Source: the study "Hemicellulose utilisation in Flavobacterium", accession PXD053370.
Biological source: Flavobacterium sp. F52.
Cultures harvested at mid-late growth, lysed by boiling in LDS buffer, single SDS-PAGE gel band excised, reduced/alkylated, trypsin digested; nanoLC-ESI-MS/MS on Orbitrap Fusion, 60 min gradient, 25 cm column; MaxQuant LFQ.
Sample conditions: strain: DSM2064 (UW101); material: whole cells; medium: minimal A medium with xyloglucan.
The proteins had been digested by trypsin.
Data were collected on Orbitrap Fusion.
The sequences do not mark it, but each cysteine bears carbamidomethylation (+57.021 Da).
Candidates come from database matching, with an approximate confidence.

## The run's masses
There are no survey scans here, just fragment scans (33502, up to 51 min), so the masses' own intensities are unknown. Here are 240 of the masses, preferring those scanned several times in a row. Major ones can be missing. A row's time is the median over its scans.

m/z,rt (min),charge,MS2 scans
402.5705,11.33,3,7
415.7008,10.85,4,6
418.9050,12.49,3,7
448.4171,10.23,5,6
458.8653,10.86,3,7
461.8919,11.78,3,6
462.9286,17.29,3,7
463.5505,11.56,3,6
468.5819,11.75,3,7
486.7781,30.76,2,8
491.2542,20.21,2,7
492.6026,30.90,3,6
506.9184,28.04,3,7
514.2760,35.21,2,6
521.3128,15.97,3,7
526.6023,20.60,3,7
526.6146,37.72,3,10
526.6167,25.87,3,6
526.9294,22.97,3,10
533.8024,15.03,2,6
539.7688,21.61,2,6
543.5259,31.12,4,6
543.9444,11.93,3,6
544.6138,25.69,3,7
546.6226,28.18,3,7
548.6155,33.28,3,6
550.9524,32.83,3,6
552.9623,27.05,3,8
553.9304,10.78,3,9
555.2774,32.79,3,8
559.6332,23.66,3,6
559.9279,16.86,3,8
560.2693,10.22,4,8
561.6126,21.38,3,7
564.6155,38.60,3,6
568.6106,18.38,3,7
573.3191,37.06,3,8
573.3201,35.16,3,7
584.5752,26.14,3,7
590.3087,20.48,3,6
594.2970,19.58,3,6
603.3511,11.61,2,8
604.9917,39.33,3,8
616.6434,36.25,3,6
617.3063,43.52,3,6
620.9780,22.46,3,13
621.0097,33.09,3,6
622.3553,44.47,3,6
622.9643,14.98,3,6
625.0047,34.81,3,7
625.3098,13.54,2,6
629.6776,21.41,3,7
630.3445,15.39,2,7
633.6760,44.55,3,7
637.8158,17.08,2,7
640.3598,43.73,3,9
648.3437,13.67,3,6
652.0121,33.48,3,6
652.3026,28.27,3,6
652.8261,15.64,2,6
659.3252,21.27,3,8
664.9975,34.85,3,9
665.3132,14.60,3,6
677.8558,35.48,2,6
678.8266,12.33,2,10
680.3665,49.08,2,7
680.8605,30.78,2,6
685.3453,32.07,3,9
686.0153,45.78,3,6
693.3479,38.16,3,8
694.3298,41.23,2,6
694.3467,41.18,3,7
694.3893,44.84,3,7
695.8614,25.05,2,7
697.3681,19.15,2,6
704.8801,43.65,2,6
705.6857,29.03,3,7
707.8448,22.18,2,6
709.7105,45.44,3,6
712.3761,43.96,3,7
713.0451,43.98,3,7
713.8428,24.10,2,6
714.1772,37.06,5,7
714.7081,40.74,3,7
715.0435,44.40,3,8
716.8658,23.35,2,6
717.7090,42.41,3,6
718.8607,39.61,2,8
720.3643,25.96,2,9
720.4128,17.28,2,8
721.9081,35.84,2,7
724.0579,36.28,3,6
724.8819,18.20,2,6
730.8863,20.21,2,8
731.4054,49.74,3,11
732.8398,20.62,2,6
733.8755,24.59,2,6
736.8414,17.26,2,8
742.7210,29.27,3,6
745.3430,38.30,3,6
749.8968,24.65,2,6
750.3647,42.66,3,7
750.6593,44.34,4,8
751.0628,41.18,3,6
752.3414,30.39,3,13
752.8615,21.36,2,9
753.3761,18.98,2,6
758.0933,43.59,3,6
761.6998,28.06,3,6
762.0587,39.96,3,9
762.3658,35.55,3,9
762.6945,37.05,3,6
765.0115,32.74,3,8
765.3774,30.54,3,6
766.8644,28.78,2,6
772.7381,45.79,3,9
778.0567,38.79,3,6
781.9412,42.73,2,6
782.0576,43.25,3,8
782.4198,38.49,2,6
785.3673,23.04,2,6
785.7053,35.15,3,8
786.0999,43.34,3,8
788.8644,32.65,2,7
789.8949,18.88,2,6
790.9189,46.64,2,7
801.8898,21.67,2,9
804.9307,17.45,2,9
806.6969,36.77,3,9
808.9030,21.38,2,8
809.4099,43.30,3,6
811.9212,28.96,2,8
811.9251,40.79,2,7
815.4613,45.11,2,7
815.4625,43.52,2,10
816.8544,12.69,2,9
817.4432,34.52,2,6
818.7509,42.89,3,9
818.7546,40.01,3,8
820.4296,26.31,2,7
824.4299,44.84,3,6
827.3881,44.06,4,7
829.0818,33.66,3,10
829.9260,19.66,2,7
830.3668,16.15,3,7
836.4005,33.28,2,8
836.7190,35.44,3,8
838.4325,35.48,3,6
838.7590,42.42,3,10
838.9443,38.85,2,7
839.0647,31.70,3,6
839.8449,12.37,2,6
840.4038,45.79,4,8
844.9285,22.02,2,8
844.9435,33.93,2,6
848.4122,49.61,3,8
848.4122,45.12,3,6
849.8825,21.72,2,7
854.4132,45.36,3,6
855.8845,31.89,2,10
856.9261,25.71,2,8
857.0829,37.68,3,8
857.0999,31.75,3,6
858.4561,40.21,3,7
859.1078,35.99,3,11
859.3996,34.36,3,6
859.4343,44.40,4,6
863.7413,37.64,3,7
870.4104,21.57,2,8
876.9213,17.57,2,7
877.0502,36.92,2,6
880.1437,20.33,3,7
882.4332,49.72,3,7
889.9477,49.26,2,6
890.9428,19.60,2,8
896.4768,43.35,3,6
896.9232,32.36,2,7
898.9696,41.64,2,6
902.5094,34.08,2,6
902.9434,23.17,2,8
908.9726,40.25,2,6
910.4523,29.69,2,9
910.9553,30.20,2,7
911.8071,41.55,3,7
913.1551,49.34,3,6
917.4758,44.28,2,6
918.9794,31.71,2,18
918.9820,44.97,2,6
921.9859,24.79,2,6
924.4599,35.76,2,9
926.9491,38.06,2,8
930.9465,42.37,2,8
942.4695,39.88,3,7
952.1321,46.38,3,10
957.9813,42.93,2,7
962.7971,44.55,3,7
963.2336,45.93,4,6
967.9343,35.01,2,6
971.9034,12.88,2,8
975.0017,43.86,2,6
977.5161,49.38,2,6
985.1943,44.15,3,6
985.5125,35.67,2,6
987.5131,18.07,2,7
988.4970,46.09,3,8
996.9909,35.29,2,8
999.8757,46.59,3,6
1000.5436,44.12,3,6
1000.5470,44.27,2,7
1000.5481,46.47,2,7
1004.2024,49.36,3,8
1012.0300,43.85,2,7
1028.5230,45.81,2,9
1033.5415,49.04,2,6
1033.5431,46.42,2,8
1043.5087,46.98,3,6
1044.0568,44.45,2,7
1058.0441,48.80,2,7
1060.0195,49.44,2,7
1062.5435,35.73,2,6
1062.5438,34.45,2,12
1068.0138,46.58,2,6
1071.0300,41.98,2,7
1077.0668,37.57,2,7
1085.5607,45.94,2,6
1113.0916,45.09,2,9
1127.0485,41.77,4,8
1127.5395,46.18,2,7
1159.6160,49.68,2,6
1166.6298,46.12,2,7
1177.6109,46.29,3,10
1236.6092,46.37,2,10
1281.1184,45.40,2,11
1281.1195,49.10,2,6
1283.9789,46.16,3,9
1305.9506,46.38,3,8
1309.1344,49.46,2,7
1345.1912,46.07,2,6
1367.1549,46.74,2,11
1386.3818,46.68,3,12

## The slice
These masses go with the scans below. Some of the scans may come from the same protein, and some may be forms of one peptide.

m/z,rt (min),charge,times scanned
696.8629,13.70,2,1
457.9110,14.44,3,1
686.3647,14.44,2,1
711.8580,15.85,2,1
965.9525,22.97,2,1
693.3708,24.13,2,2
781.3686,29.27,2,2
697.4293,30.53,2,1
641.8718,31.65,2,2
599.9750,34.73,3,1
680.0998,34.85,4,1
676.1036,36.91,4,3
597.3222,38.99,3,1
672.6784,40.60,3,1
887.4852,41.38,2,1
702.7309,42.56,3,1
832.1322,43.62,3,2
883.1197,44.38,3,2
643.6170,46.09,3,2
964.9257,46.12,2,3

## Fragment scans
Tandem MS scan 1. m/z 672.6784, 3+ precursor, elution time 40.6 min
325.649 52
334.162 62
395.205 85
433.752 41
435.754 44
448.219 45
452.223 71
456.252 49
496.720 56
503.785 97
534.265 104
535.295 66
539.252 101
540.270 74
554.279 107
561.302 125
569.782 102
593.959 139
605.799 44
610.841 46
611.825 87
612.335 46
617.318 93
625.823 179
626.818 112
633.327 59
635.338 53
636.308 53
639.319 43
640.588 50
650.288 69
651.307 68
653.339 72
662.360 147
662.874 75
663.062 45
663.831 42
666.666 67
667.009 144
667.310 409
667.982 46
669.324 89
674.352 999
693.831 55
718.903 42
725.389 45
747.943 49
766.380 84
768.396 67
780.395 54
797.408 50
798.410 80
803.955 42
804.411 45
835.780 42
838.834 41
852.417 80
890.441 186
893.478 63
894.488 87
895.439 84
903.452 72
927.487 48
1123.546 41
Rank 1: not identified

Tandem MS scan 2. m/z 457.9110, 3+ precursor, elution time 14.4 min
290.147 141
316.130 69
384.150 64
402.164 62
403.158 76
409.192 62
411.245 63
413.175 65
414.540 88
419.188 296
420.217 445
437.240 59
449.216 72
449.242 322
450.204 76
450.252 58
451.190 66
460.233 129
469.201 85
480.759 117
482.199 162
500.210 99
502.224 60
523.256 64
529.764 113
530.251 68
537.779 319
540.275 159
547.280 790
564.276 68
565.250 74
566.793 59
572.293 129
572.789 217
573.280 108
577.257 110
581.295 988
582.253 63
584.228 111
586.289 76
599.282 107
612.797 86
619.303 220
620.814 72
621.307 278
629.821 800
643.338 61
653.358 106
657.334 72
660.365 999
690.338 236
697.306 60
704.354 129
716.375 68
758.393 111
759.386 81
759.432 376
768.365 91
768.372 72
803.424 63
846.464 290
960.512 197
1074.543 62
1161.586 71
Rank 1: IPSNNSVIKEDR, 0.99
Matched peaks:
660.365	y5
581.295	y10++
629.821	y11++
547.280	y4
420.217	y11+++
759.432	y6
537.779	y9++
419.188	y3
846.464	y7
621.307	y11-NH3++
572.789	y10-NH3++
960.512	y8
290.147	y2
572.293	y10-H2O++
480.759	y8++
500.210	PSNNS internal
403.158	SNNS internal
620.814	y11-H2O++
1161.586	y10
530.251	y4-NH3
413.175	PSNN internal
402.164	y3-NH3
1074.543	y9
643.338	y5-NH3

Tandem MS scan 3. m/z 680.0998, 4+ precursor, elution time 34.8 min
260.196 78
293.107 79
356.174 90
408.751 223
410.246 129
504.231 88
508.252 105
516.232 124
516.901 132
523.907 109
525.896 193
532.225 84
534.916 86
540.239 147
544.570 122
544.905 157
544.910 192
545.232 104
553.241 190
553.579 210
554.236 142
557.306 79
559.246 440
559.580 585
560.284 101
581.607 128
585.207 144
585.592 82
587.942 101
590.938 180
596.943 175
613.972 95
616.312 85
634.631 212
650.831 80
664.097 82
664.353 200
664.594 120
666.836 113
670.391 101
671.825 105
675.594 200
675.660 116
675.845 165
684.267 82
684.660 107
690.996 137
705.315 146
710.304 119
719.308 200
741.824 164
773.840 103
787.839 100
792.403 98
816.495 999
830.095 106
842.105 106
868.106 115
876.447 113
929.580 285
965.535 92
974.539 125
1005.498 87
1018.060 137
Rank 1: GHADGM[Oxidation]VSGAAHTTQHTILPALQFIK, 0.90
Protein: Phosphate acetyltransferase (NU08_3896, A0A444VTY6, Flavobacterium anhuiense)
Matched peaks:
816.495	y7
559.580	b17+++ isotope
559.246	b17+++
929.580	y8
408.751	y7++
634.631	b19+++
675.594	precursor-H2O++++
719.308	b15++
664.353	precursor-CH4SO++++ isotope
596.943	b18+++
675.845	precursor-NH3++++
585.207	b6
554.236	b12++
710.304	b15-H2O++
545.232	b12-H2O++
670.391	PALQFI internal
787.839	b16++
965.535	y18-NH3++
664.097	precursor-CH4SO++++
684.267	b7
557.306	PALQF internal
293.107	b6++
260.196	y2

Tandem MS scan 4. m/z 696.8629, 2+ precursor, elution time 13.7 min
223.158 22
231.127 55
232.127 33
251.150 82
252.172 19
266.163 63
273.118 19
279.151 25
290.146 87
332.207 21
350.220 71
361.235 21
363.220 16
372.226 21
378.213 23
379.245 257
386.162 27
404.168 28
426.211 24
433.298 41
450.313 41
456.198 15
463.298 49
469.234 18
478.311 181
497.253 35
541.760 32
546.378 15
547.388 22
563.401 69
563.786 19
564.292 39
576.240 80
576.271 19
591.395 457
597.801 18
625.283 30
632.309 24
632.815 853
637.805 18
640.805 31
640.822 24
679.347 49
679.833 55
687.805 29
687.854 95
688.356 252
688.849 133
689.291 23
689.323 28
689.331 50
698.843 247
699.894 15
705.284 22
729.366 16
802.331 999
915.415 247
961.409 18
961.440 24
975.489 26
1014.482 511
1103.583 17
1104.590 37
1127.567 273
Rank 1: KHIVLPEGNDDR, 0.99
Protein: Phosphate acetyltransferase (NU08_3896, A0A444VTY6, Flavobacterium anhuiense)
Matched peaks:
802.331	y7
632.815	y11++
1014.482	y9
591.395	b5
1127.567	y10
379.245	b3
688.356	precursor-NH3++
915.415	y8
478.311	b4
687.854	precursor-H2O++
290.146	y2
251.150	HI internal
576.240	y5
350.220	HIV internal
563.401	a5
266.163	b2
564.292	y10++
705.284	y6
361.235	b3-H2O
273.118	y2-NH3
1103.583	b10

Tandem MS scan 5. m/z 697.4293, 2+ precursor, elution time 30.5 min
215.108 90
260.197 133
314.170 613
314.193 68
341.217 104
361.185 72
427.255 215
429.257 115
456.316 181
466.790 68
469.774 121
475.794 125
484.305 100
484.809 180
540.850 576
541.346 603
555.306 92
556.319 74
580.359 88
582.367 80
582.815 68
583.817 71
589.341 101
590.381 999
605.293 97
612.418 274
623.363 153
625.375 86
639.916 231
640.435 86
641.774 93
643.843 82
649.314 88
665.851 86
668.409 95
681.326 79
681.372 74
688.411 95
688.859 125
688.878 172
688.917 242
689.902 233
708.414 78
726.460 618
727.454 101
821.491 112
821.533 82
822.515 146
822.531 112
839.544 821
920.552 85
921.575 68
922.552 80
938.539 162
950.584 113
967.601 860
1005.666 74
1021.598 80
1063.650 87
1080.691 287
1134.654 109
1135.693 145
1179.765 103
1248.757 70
Rank 1: DVVLQLNRPVIK, 0.99
Matched peaks:
590.381	y10++
967.601	y8
839.544	y7
726.460	y6
314.170	b3
540.850	y9++
1080.691	y9
612.418	y5
688.917	precursor-NH3++
639.916	y11++
427.255	b4
456.316	y4
938.539	b8
822.515	y7-NH3
260.197	y2
475.794	y8-NH3++
469.774	b8++
950.584	y8-NH3
1134.654	b10
341.217	VLQ internal
1179.765	y10
484.305	y8++
1063.650	y9-NH3

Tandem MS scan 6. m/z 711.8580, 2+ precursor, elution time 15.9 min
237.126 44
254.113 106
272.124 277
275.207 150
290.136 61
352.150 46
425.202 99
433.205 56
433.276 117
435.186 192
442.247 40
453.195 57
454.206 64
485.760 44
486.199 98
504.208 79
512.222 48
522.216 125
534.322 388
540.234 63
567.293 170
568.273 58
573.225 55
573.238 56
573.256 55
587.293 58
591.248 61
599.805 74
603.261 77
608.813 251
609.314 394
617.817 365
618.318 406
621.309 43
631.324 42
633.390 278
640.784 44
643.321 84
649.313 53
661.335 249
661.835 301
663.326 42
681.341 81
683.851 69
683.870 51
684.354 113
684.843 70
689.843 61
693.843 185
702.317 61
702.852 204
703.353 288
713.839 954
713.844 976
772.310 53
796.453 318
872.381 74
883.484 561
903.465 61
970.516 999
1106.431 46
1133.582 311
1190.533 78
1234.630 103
Rank 1: TSTYSSYVTSAKK, 0.99
Matched peaks:
970.516	y9
883.484	y8
618.318	y11++ isotope
534.322	y5
617.817	y11++
796.453	y7
1133.582	y10
661.835	y12++ isotope
703.353	precursor-H2O++ isotope
633.390	y6
272.124	b3-H2O
608.813	y11-H2O++
661.335	y12++
702.852	precursor-H2O++
435.186	b4-H2O
567.293	y10++
275.207	y2
522.216	b5-H2O
433.276	y4
1234.630	y11
425.202	a4
540.234	b5
290.136	b3
453.195	b4
772.310	b7-H2O
352.150	STY internal
485.760	y9++
442.247	y8++

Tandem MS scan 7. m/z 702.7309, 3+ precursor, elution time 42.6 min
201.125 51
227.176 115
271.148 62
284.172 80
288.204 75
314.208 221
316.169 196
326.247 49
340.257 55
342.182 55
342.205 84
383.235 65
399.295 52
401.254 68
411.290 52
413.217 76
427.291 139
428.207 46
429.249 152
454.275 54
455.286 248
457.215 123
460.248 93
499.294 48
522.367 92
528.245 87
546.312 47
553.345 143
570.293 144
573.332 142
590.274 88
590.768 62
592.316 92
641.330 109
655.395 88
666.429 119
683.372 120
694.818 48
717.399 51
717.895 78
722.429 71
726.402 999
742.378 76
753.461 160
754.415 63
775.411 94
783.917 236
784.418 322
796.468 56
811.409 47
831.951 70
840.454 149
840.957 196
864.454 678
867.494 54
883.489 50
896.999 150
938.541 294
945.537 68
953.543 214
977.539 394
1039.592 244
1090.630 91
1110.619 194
Rank 1: TVLLLDPMLATGQSIVAVHK, 0.90
Matched peaks:
726.402	y14++
784.418	y15++ isotope
938.541	y9
455.286	LLLD internal
1039.592	y10
783.917	y15++
314.208	b3
953.543	y18++
840.957	y16++ isotope
1110.619	y11
753.461	y7
896.999	y17++
840.454	y16++
553.345	y5
427.291	b4
666.429	y6
227.176	LL internal
775.411	y15-NH3++
522.367	b5-H2O
655.395	b6
284.172	y2
717.895	y14-NH3++
831.951	y16-NH3++
383.235	y3
340.257	LLL internal
342.182	PML internal
454.275	y4
399.295	a4
201.125	b2
717.399	y14-H2O++
883.489	b8
Further peaks fit a co-eluting peptide: IAMLLYQIGDIR (2+), giving y2 288.204, b3 316.169, b4 429.249, y4 460.248, y5 573.332, y7 864.454, y8 977.539, y9 1090.630

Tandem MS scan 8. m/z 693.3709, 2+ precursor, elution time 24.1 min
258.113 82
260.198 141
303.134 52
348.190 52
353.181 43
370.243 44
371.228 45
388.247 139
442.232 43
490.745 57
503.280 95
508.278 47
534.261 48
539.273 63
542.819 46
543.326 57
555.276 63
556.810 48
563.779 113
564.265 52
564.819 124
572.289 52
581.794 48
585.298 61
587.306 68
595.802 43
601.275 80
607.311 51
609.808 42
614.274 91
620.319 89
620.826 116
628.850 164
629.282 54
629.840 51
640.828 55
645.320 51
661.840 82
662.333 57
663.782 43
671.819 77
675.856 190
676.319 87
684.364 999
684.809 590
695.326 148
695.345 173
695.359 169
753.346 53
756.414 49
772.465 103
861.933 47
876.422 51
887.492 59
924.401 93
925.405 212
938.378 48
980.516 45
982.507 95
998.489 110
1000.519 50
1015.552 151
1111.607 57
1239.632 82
Rank 1: EQIQDRLDQLK, 0.99
Matched peaks:
684.364	precursor-H2O++
628.850	y10++
1015.552	y8
260.198	y2
564.819	y9++
620.826	b10++ isotope
563.779	b9++
998.489	b8
772.465	y6
503.280	y4
614.274	b5
620.319	b10++
1239.632	b10
887.492	y7
490.745	b8-H2O++
1111.607	y9-NH3
753.346	b6-NH3
508.278	y8++
371.228	y3-NH3
370.243	y3-H2O
353.181	b3-H2O
442.232	b7++

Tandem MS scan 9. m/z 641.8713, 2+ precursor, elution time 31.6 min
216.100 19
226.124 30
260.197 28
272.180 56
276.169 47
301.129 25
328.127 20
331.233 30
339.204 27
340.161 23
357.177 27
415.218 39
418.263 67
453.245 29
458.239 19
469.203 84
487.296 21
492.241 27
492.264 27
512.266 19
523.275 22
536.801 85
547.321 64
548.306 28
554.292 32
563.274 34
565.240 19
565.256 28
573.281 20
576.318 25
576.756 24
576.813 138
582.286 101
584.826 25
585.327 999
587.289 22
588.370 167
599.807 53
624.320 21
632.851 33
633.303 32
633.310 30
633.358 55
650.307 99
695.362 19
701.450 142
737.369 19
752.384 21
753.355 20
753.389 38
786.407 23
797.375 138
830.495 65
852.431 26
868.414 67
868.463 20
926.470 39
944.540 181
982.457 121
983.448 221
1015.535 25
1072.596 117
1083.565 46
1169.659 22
Rank 1: LPQNEIGLSALK, 0.99
Matched peaks:
585.327	y11++
944.540	y9
588.370	y6
701.450	y7
576.813	y11-NH3++
1072.596	y10
582.286	b5
536.801	y10++
469.203	PQNE internal
418.263	y4
830.495	y8
633.358	precursor-NH3++
554.292	a5
331.233	y3
453.245	b4
565.256	b5-NH3
260.197	y2
339.204	b3
357.177	NEI internal
576.318	y11-H2O++
340.161	PQN internal
1169.659	y11
752.384	b7
695.362	b6
Further peaks fit a co-eluting peptide: LWNAFSATDTR (2+), giving y4 492.241, y5 563.274, y6 650.307, y7 797.375, y8 868.414, y9 982.457

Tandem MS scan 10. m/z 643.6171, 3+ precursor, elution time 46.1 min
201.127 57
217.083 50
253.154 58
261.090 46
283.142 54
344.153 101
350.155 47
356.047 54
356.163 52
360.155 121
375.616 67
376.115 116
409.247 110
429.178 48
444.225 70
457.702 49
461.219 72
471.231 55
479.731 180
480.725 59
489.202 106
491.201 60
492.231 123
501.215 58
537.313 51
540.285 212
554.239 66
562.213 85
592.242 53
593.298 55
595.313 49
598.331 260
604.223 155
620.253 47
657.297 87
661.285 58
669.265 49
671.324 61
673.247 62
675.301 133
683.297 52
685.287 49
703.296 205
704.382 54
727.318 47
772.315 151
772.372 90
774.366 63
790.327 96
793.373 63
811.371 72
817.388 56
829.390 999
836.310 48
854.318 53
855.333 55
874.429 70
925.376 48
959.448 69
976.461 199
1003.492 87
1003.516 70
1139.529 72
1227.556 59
Rank 1: DLMEDVSYFGTMMVYK, 0.99
Protein: Phosphate acetyltransferase (NU08_3896, A0A444VTY6, Flavobacterium anhuiense)
Matched peaks:
829.390	y7
540.285	y4
703.296	b6
976.461	y8
479.731	y8-H2O++
604.223	b5
772.315	b7-H2O
675.301	a6
360.155	b3
376.115	MED internal
409.247	y3
489.202	b4
790.327	b7
772.372	y6
811.371	y7-H2O
1139.529	y9
959.448	y8-NH3
671.324	y5
201.127	a2
685.287	b6-H2O
261.090	ME internal

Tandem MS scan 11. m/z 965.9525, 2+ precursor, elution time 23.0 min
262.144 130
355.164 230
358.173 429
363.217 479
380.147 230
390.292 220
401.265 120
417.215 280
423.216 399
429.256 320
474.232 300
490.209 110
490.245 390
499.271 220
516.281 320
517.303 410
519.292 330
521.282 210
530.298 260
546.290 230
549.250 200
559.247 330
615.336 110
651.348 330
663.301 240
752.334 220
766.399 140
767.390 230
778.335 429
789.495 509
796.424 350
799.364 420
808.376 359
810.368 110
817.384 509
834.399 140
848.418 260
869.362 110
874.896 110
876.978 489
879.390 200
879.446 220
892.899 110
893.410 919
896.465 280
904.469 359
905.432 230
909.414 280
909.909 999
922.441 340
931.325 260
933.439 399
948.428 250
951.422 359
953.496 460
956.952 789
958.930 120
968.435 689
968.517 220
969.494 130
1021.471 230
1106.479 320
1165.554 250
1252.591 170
Rank 1: IAMLSYSSGSSGKGDEVDK, 0.99
Protein: Phosphate acetyltransferase (NU08_3896, A0A444VTY6, Flavobacterium anhuiense)
Matched peaks:
956.952	precursor-H2O++
799.364	y16-H2O++
490.245	y4
808.376	y16++
429.256	b4
516.281	b5
909.414	y18++
1165.554	y12
1021.471	y10
1252.591	b13-NH3
262.144	y2
892.899	b18++

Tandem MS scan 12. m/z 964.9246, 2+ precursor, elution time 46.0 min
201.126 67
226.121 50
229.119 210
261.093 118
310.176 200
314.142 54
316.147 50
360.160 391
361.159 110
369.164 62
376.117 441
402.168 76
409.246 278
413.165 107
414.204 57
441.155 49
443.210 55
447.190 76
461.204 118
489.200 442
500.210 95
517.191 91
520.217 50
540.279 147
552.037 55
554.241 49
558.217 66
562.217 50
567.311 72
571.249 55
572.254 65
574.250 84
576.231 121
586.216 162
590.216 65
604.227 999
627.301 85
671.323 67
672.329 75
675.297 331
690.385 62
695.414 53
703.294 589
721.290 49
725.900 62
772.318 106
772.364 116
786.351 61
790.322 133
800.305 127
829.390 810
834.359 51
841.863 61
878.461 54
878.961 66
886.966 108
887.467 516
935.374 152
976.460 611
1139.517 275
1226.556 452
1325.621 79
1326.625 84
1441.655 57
Same neutral mass as scan 10, in a different charge state and at about the same time. The peaks in common include scan 10's b7, y3, y4, y5, y6, y7, y8 and y9.
Rank 1: DLMEDVSYFGTMMVYK, 0.99
Protein: Phosphate acetyltransferase (NU08_3896, A0A444VTY6, Flavobacterium anhuiense)
Matched peaks:
604.227	b5
829.390	y7
976.460	y8
703.294	b6
1226.556	y10
489.200	b4
376.117	MED internal
360.160	b3
675.297	a6
409.246	y3
1139.517	y9
229.119	b2
310.176	y2
586.216	b5-H2O
935.374	b8-H2O
540.279	y4
790.322	b7
576.231	a5
461.204	a4
772.364	y6
772.318	b7-H2O
1326.625	y11 isotope
1325.621	y11
201.126	a2
671.323	y5
841.863	y14-H2O++

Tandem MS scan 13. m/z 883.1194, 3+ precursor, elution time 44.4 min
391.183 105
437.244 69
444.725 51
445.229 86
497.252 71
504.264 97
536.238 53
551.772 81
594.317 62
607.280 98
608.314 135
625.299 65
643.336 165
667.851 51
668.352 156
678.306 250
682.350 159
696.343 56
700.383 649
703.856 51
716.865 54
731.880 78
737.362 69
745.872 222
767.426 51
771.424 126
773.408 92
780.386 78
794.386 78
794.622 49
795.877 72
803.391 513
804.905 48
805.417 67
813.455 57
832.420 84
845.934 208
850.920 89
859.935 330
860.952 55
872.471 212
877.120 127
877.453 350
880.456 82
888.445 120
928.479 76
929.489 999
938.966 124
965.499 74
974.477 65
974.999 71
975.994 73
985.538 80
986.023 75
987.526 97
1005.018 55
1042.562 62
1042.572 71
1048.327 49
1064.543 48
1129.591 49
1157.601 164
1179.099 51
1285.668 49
Rank 1: YKEN[Deamidated]AAPIVDLFQDLGTAPVIDEK, 0.95
Matched peaks:
929.489	y9
700.383	y6
803.391	b14++
877.453	precursor-NH3+++
859.935	b15++
678.306	b6
745.872	b13++
872.471	y8
643.336	y12++
1157.601	y11
608.314	b11++
877.120	precursor-H2O+++
771.424	y7
938.966	b17++
888.445	b8
391.183	y3
607.280	b5
504.264	y4
987.526	b9
773.408	y14++
850.920	b15-H2O++
880.456	y16++
551.772	b10++
985.538	y18++
794.386	b14-H2O++
928.479	y17-NH3++
1042.572	y10
737.362	b13-NH3++
974.477	b18++
716.865	y13++
536.238	b4
444.725	b8++
1285.668	y12

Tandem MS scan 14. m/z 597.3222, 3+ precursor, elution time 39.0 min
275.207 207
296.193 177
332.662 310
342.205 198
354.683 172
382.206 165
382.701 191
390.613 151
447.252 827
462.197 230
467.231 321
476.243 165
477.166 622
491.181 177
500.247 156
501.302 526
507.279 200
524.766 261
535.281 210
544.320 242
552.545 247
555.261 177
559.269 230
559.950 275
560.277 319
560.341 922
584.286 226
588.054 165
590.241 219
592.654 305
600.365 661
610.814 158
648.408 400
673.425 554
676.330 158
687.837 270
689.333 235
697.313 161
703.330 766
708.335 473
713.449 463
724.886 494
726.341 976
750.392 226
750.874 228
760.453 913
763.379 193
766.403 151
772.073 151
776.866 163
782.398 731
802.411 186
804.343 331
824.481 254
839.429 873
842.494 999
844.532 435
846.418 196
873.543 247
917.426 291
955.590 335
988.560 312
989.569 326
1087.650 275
Rank 1: LLDM[Oxidation]DVVDISIIGDKK, 0.99
Protein: Phosphate acetyltransferase (NU08_3896, A0A444VTY6, Flavobacterium anhuiense)
Matched peaks:
560.341	y5
760.453	y7
447.252	y4
703.330	b6
782.398	y14++
477.166	DM[Oxidation]DV internal
673.425	y6
724.886	y13++
989.569	y9 isotope
988.560	y9
917.426	b8
1087.650	y10
873.543	y8
544.320	y10++
275.207	y2
342.205	b3
802.411	b7
491.181	LDM[Oxidation]D internal

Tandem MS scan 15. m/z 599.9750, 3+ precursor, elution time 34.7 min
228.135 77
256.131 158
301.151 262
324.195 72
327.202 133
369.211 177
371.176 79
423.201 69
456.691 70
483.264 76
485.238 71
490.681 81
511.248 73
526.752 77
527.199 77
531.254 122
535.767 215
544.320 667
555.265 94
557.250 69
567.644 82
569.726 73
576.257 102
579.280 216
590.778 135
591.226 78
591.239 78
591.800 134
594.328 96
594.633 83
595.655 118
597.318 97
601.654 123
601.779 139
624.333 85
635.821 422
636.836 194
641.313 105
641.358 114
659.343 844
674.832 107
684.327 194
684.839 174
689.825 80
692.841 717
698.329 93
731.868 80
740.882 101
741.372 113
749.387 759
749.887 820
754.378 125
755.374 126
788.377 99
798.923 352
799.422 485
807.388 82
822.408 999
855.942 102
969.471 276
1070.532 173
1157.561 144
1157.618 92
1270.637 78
Rank 1: SNVLNLSTFYDGSRPK, 0.99
Matched peaks:
822.408	y7
659.343	y6
749.887	y13++ isotope
749.387	y13++
692.841	y12++
544.320	y5
799.422	y14++ isotope
635.821	y11++
798.923	y14++
969.471	y8
301.151	b3
579.280	y10++
535.767	y9++
684.327	y12-NH3++
1070.532	y9
1157.561	y10
327.202	NVL internal
641.358	b6
855.942	y15++
740.882	y13-NH3++
624.333	b6-NH3
1270.637	y11
228.135	LN internal
526.752	y9-H2O++
511.248	b5-NH3
485.238	y8++

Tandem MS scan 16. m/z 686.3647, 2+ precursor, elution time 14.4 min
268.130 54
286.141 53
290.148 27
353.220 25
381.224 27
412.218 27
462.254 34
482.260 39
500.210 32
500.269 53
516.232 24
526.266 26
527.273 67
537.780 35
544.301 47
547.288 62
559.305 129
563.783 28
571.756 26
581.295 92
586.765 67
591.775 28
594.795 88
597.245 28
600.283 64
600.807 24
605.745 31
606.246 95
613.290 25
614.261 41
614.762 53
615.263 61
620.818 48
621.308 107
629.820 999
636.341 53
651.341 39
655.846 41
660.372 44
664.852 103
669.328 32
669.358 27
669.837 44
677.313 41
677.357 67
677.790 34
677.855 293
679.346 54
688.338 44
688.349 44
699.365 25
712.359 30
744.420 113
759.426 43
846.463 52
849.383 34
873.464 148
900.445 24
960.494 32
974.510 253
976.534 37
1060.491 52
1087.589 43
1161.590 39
The same neutral mass as scan 2, in a different charge state and at about the same time. Shared peaks include that scan's y5, y6, y7, y8, y9++, y10, y10++ and y11++.
Rank 1: IPSNNSVIKEDR, 0.99
Matched peaks:
629.820	y11++
677.855	precursor-NH3++
621.308	y11-NH3++
581.295	y10++
677.357	precursor-H2O++
547.288	y4
846.463	y7
620.818	y11-H2O++
660.372	y5
759.426	y6
1161.590	y10
537.780	y9++
960.494	y8
500.210	PSNNS internal
712.359	b7
412.218	b4
290.148	y2
526.266	b5
613.290	b6

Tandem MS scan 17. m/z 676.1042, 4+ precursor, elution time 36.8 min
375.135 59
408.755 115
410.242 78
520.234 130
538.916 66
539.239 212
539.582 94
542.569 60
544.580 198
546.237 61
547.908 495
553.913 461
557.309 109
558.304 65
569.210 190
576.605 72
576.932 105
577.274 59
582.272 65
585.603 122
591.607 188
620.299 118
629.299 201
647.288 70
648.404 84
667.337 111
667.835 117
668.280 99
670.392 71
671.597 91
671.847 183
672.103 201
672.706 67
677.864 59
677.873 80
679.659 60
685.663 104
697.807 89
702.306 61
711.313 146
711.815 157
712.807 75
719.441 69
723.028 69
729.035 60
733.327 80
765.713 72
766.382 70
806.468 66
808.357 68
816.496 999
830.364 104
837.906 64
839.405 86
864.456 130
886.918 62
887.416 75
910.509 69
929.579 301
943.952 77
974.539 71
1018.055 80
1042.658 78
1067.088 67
Compared with scan 3, this peptide measures about 15.98 Da lighter. The peaks in common include that scan's y7, y7++ and y8. Moved by the same mass, divided by the ion's charge: scan 3's b7 to 668.280, b12++ to 546.237, b15++ to 711.313, b17+++ to 553.913, b18+++ to 591.607.
Rank 1: GHADGMVSGAAHTTQHTILPALQFIK, 0.99
Protein: Phosphate acetyltransferase (NU08_3896, A0A444VTY6, Flavobacterium anhuiense)
Matched peaks:
816.496	y7
553.913	b17+++
929.579	y8
629.299	b19+++
672.103	precursor-NH3++++ isotope
569.210	b6
591.607	b18+++
671.847	precursor-NH3++++
711.815	b15++ isotope
711.313	b15++
520.234	b16+++
408.755	y7++
557.309	PALQF internal
830.364	b17++
668.280	b7
671.597	precursor-H2O++++
648.404	y5
1042.658	y9
887.416	b18++ isotope
765.713	b23+++
670.392	PALQFI internal
647.288	b14++
723.028	b22+++
719.441	y6
1067.088	y20++
886.918	b18++
702.306	b15-H2O++
546.237	b12++

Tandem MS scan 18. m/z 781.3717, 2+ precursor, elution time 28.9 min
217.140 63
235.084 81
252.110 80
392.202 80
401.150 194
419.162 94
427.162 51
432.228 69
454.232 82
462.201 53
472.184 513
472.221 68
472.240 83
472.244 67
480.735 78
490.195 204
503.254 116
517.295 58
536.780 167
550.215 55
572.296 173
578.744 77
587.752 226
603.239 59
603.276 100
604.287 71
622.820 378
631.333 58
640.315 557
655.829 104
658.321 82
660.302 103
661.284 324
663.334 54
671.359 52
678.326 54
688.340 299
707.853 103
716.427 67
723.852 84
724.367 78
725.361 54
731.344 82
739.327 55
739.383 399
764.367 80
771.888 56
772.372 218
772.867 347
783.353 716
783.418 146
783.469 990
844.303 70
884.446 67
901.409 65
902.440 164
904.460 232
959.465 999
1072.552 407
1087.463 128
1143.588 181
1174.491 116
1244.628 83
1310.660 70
Rank 1: DAMTALGYVHAQER, 0.99
Protein: Penicillin amidase (SAMN02927916_4357, A0ABY0M6V0, Flavobacterium anhuiense)
Matched peaks:
959.465	y8
640.315	y5
472.184	b5-H2O
1072.552	y9
739.383	y6
622.820	y11++
772.867	precursor-NH3++
688.340	y12++
772.372	precursor-H2O++
490.195	b5
401.150	b4-H2O
1143.588	y10
572.296	y10++
536.780	y9++
902.440	y7
503.254	y4
660.302	b7
603.276	b6
419.162	b4
723.852	y13++
1244.628	y11
884.446	y7-H2O
462.201	a5

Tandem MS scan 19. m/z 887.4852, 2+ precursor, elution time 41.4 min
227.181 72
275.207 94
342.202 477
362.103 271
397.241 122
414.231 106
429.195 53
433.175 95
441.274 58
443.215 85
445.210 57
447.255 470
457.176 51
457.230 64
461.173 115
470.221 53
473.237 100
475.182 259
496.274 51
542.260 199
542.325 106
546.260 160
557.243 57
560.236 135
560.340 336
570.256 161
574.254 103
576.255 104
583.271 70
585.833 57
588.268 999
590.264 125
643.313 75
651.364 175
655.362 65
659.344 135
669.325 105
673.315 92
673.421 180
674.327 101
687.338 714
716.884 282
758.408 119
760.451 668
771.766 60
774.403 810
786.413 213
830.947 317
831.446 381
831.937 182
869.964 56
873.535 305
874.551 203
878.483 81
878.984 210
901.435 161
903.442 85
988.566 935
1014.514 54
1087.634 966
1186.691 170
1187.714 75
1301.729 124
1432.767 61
Relative to scan 14, this peptide measures about 15.99 Da lighter. Recurring here: scan 14's y2, y4, y5, y6, y7, y8, y9 and y10. Moved by the same mass, divided by the ion's charge: scan 14's b6 to 687.338, b7 to 786.413, b8 to 901.435, y13++ to 716.884, y14++ to 774.403.
Rank 1: LLDMDVVDISIIGDKK, 0.99
Protein: Phosphate acetyltransferase (NU08_3896, A0A444VTY6, Flavobacterium anhuiense)
Matched peaks:
588.268	b5
1087.634	y10
988.566	y9
774.403	y14++
687.338	b6
760.451	y7
342.202	b3
447.255	y4
831.446	y15++ isotope
560.340	y5
830.947	y15++
873.535	y8
716.884	y13++
362.103	DMD internal
475.182	LDMD internal
786.413	b7
878.984	precursor-NH3++
673.421	y6
651.364	y12++
1186.691	y11
570.256	b5-H2O
901.435	b8
659.344	a6
1301.729	y12
758.408	a7
542.325	y5-H2O
414.231	IGDK internal
669.325	b6-H2O
473.237	b4
275.207	y2
878.483	precursor-H2O++
1432.767	y13
445.210	MDVV internal
1014.514	b9
429.195	DVVD internal

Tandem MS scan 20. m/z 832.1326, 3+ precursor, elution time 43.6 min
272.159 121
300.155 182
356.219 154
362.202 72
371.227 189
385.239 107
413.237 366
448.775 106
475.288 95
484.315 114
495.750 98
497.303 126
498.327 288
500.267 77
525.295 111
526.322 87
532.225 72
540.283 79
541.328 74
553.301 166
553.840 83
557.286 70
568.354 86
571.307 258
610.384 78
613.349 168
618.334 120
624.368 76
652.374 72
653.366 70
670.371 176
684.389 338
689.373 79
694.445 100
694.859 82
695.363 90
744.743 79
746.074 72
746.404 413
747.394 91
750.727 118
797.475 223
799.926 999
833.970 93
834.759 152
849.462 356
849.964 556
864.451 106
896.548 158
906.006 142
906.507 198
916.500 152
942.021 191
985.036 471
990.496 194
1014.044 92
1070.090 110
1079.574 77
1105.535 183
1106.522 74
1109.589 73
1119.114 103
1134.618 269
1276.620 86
Rank 1: LIEGLSAIVPIIAVDGGTYHITNK, 0.99
Protein: Phosphate acetyltransferase (NU08_3896, A0A444VTY6, Flavobacterium anhuiense)
Matched peaks:
799.926	y15++
849.964	y16++ isotope
985.036	y19++
413.237	b4
849.462	y16++
684.389	b7
498.327	a5
1134.618	y22++
797.475	b8
906.507	y17++ isotope
990.496	y9
371.227	SAIV internal
1105.535	y10
300.155	IEG internal
613.349	b6
896.548	b9
356.219	b3
906.006	y17++
272.159	LSA internal
1070.090	y21++
495.750	y9++
475.288	y4
695.363	y13++ isotope
526.322	b5
694.859	y13++
362.202	y3

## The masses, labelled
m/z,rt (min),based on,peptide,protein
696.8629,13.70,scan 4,KHIVLPEGNDDR,Phosphate acetyltransferase (A0A444VTY6)
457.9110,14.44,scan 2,IPSNNSVIKEDR,-
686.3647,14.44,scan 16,IPSNNSVIKEDR,-
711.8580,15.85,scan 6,TSTYSSYVTSAKK,-
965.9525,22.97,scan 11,IAMLSYSSGSSGKGDEVDK,Phosphate acetyltransferase (A0A444VTY6)
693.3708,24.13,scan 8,EQIQDRLDQLK,-
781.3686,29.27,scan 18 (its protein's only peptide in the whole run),DAMTALGYVHAQER,Penicillin amidase (A0ABY0M6V0) (rests on one peptide)
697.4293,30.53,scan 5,DVVLQLNRPVIK,-
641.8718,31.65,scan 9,LPQNEIGLSALK,-
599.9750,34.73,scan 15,SNVLNLSTFYDGSRPK,-
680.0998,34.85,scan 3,GHADGM[Oxidation]VSGAAHTTQHTILPALQFIK,Phosphate acetyltransferase (A0A444VTY6)
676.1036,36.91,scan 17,GHADGMVSGAAHTTQHTILPALQFIK,Phosphate acetyltransferase (A0A444VTY6)
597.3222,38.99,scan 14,LLDM[Oxidation]DVVDISIIGDKK,Phosphate acetyltransferase (A0A444VTY6)
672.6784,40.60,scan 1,unknown,-
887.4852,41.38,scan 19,LLDMDVVDISIIGDKK,Phosphate acetyltransferase (A0A444VTY6)
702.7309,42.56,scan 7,TVLLLDPMLATGQSIVAVHK,-
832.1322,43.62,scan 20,LIEGLSAIVPIIAVDGGTYHITNK,Phosphate acetyltransferase (A0A444VTY6)
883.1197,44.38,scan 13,YKEN[Deamidated]AAPIVDLFQDLGTAPVIDEK,-
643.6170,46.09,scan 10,DLMEDVSYFGTMMVYK,Phosphate acetyltransferase (A0A444VTY6)
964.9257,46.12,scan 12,DLMEDVSYFGTMMVYK,Phosphate acetyltransferase (A0A444VTY6)

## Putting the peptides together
- Scans 3, 4, 10, 11, 12, 14, 17, 19 and 20: 6 peptides of Phosphate acetyltransferase (NU08_3896, A0A444VTY6, Flavobacterium anhuiense). These scans cover residues 301-324, 386-397, 405-420, 472-513 and 570-588 of its 697 residues.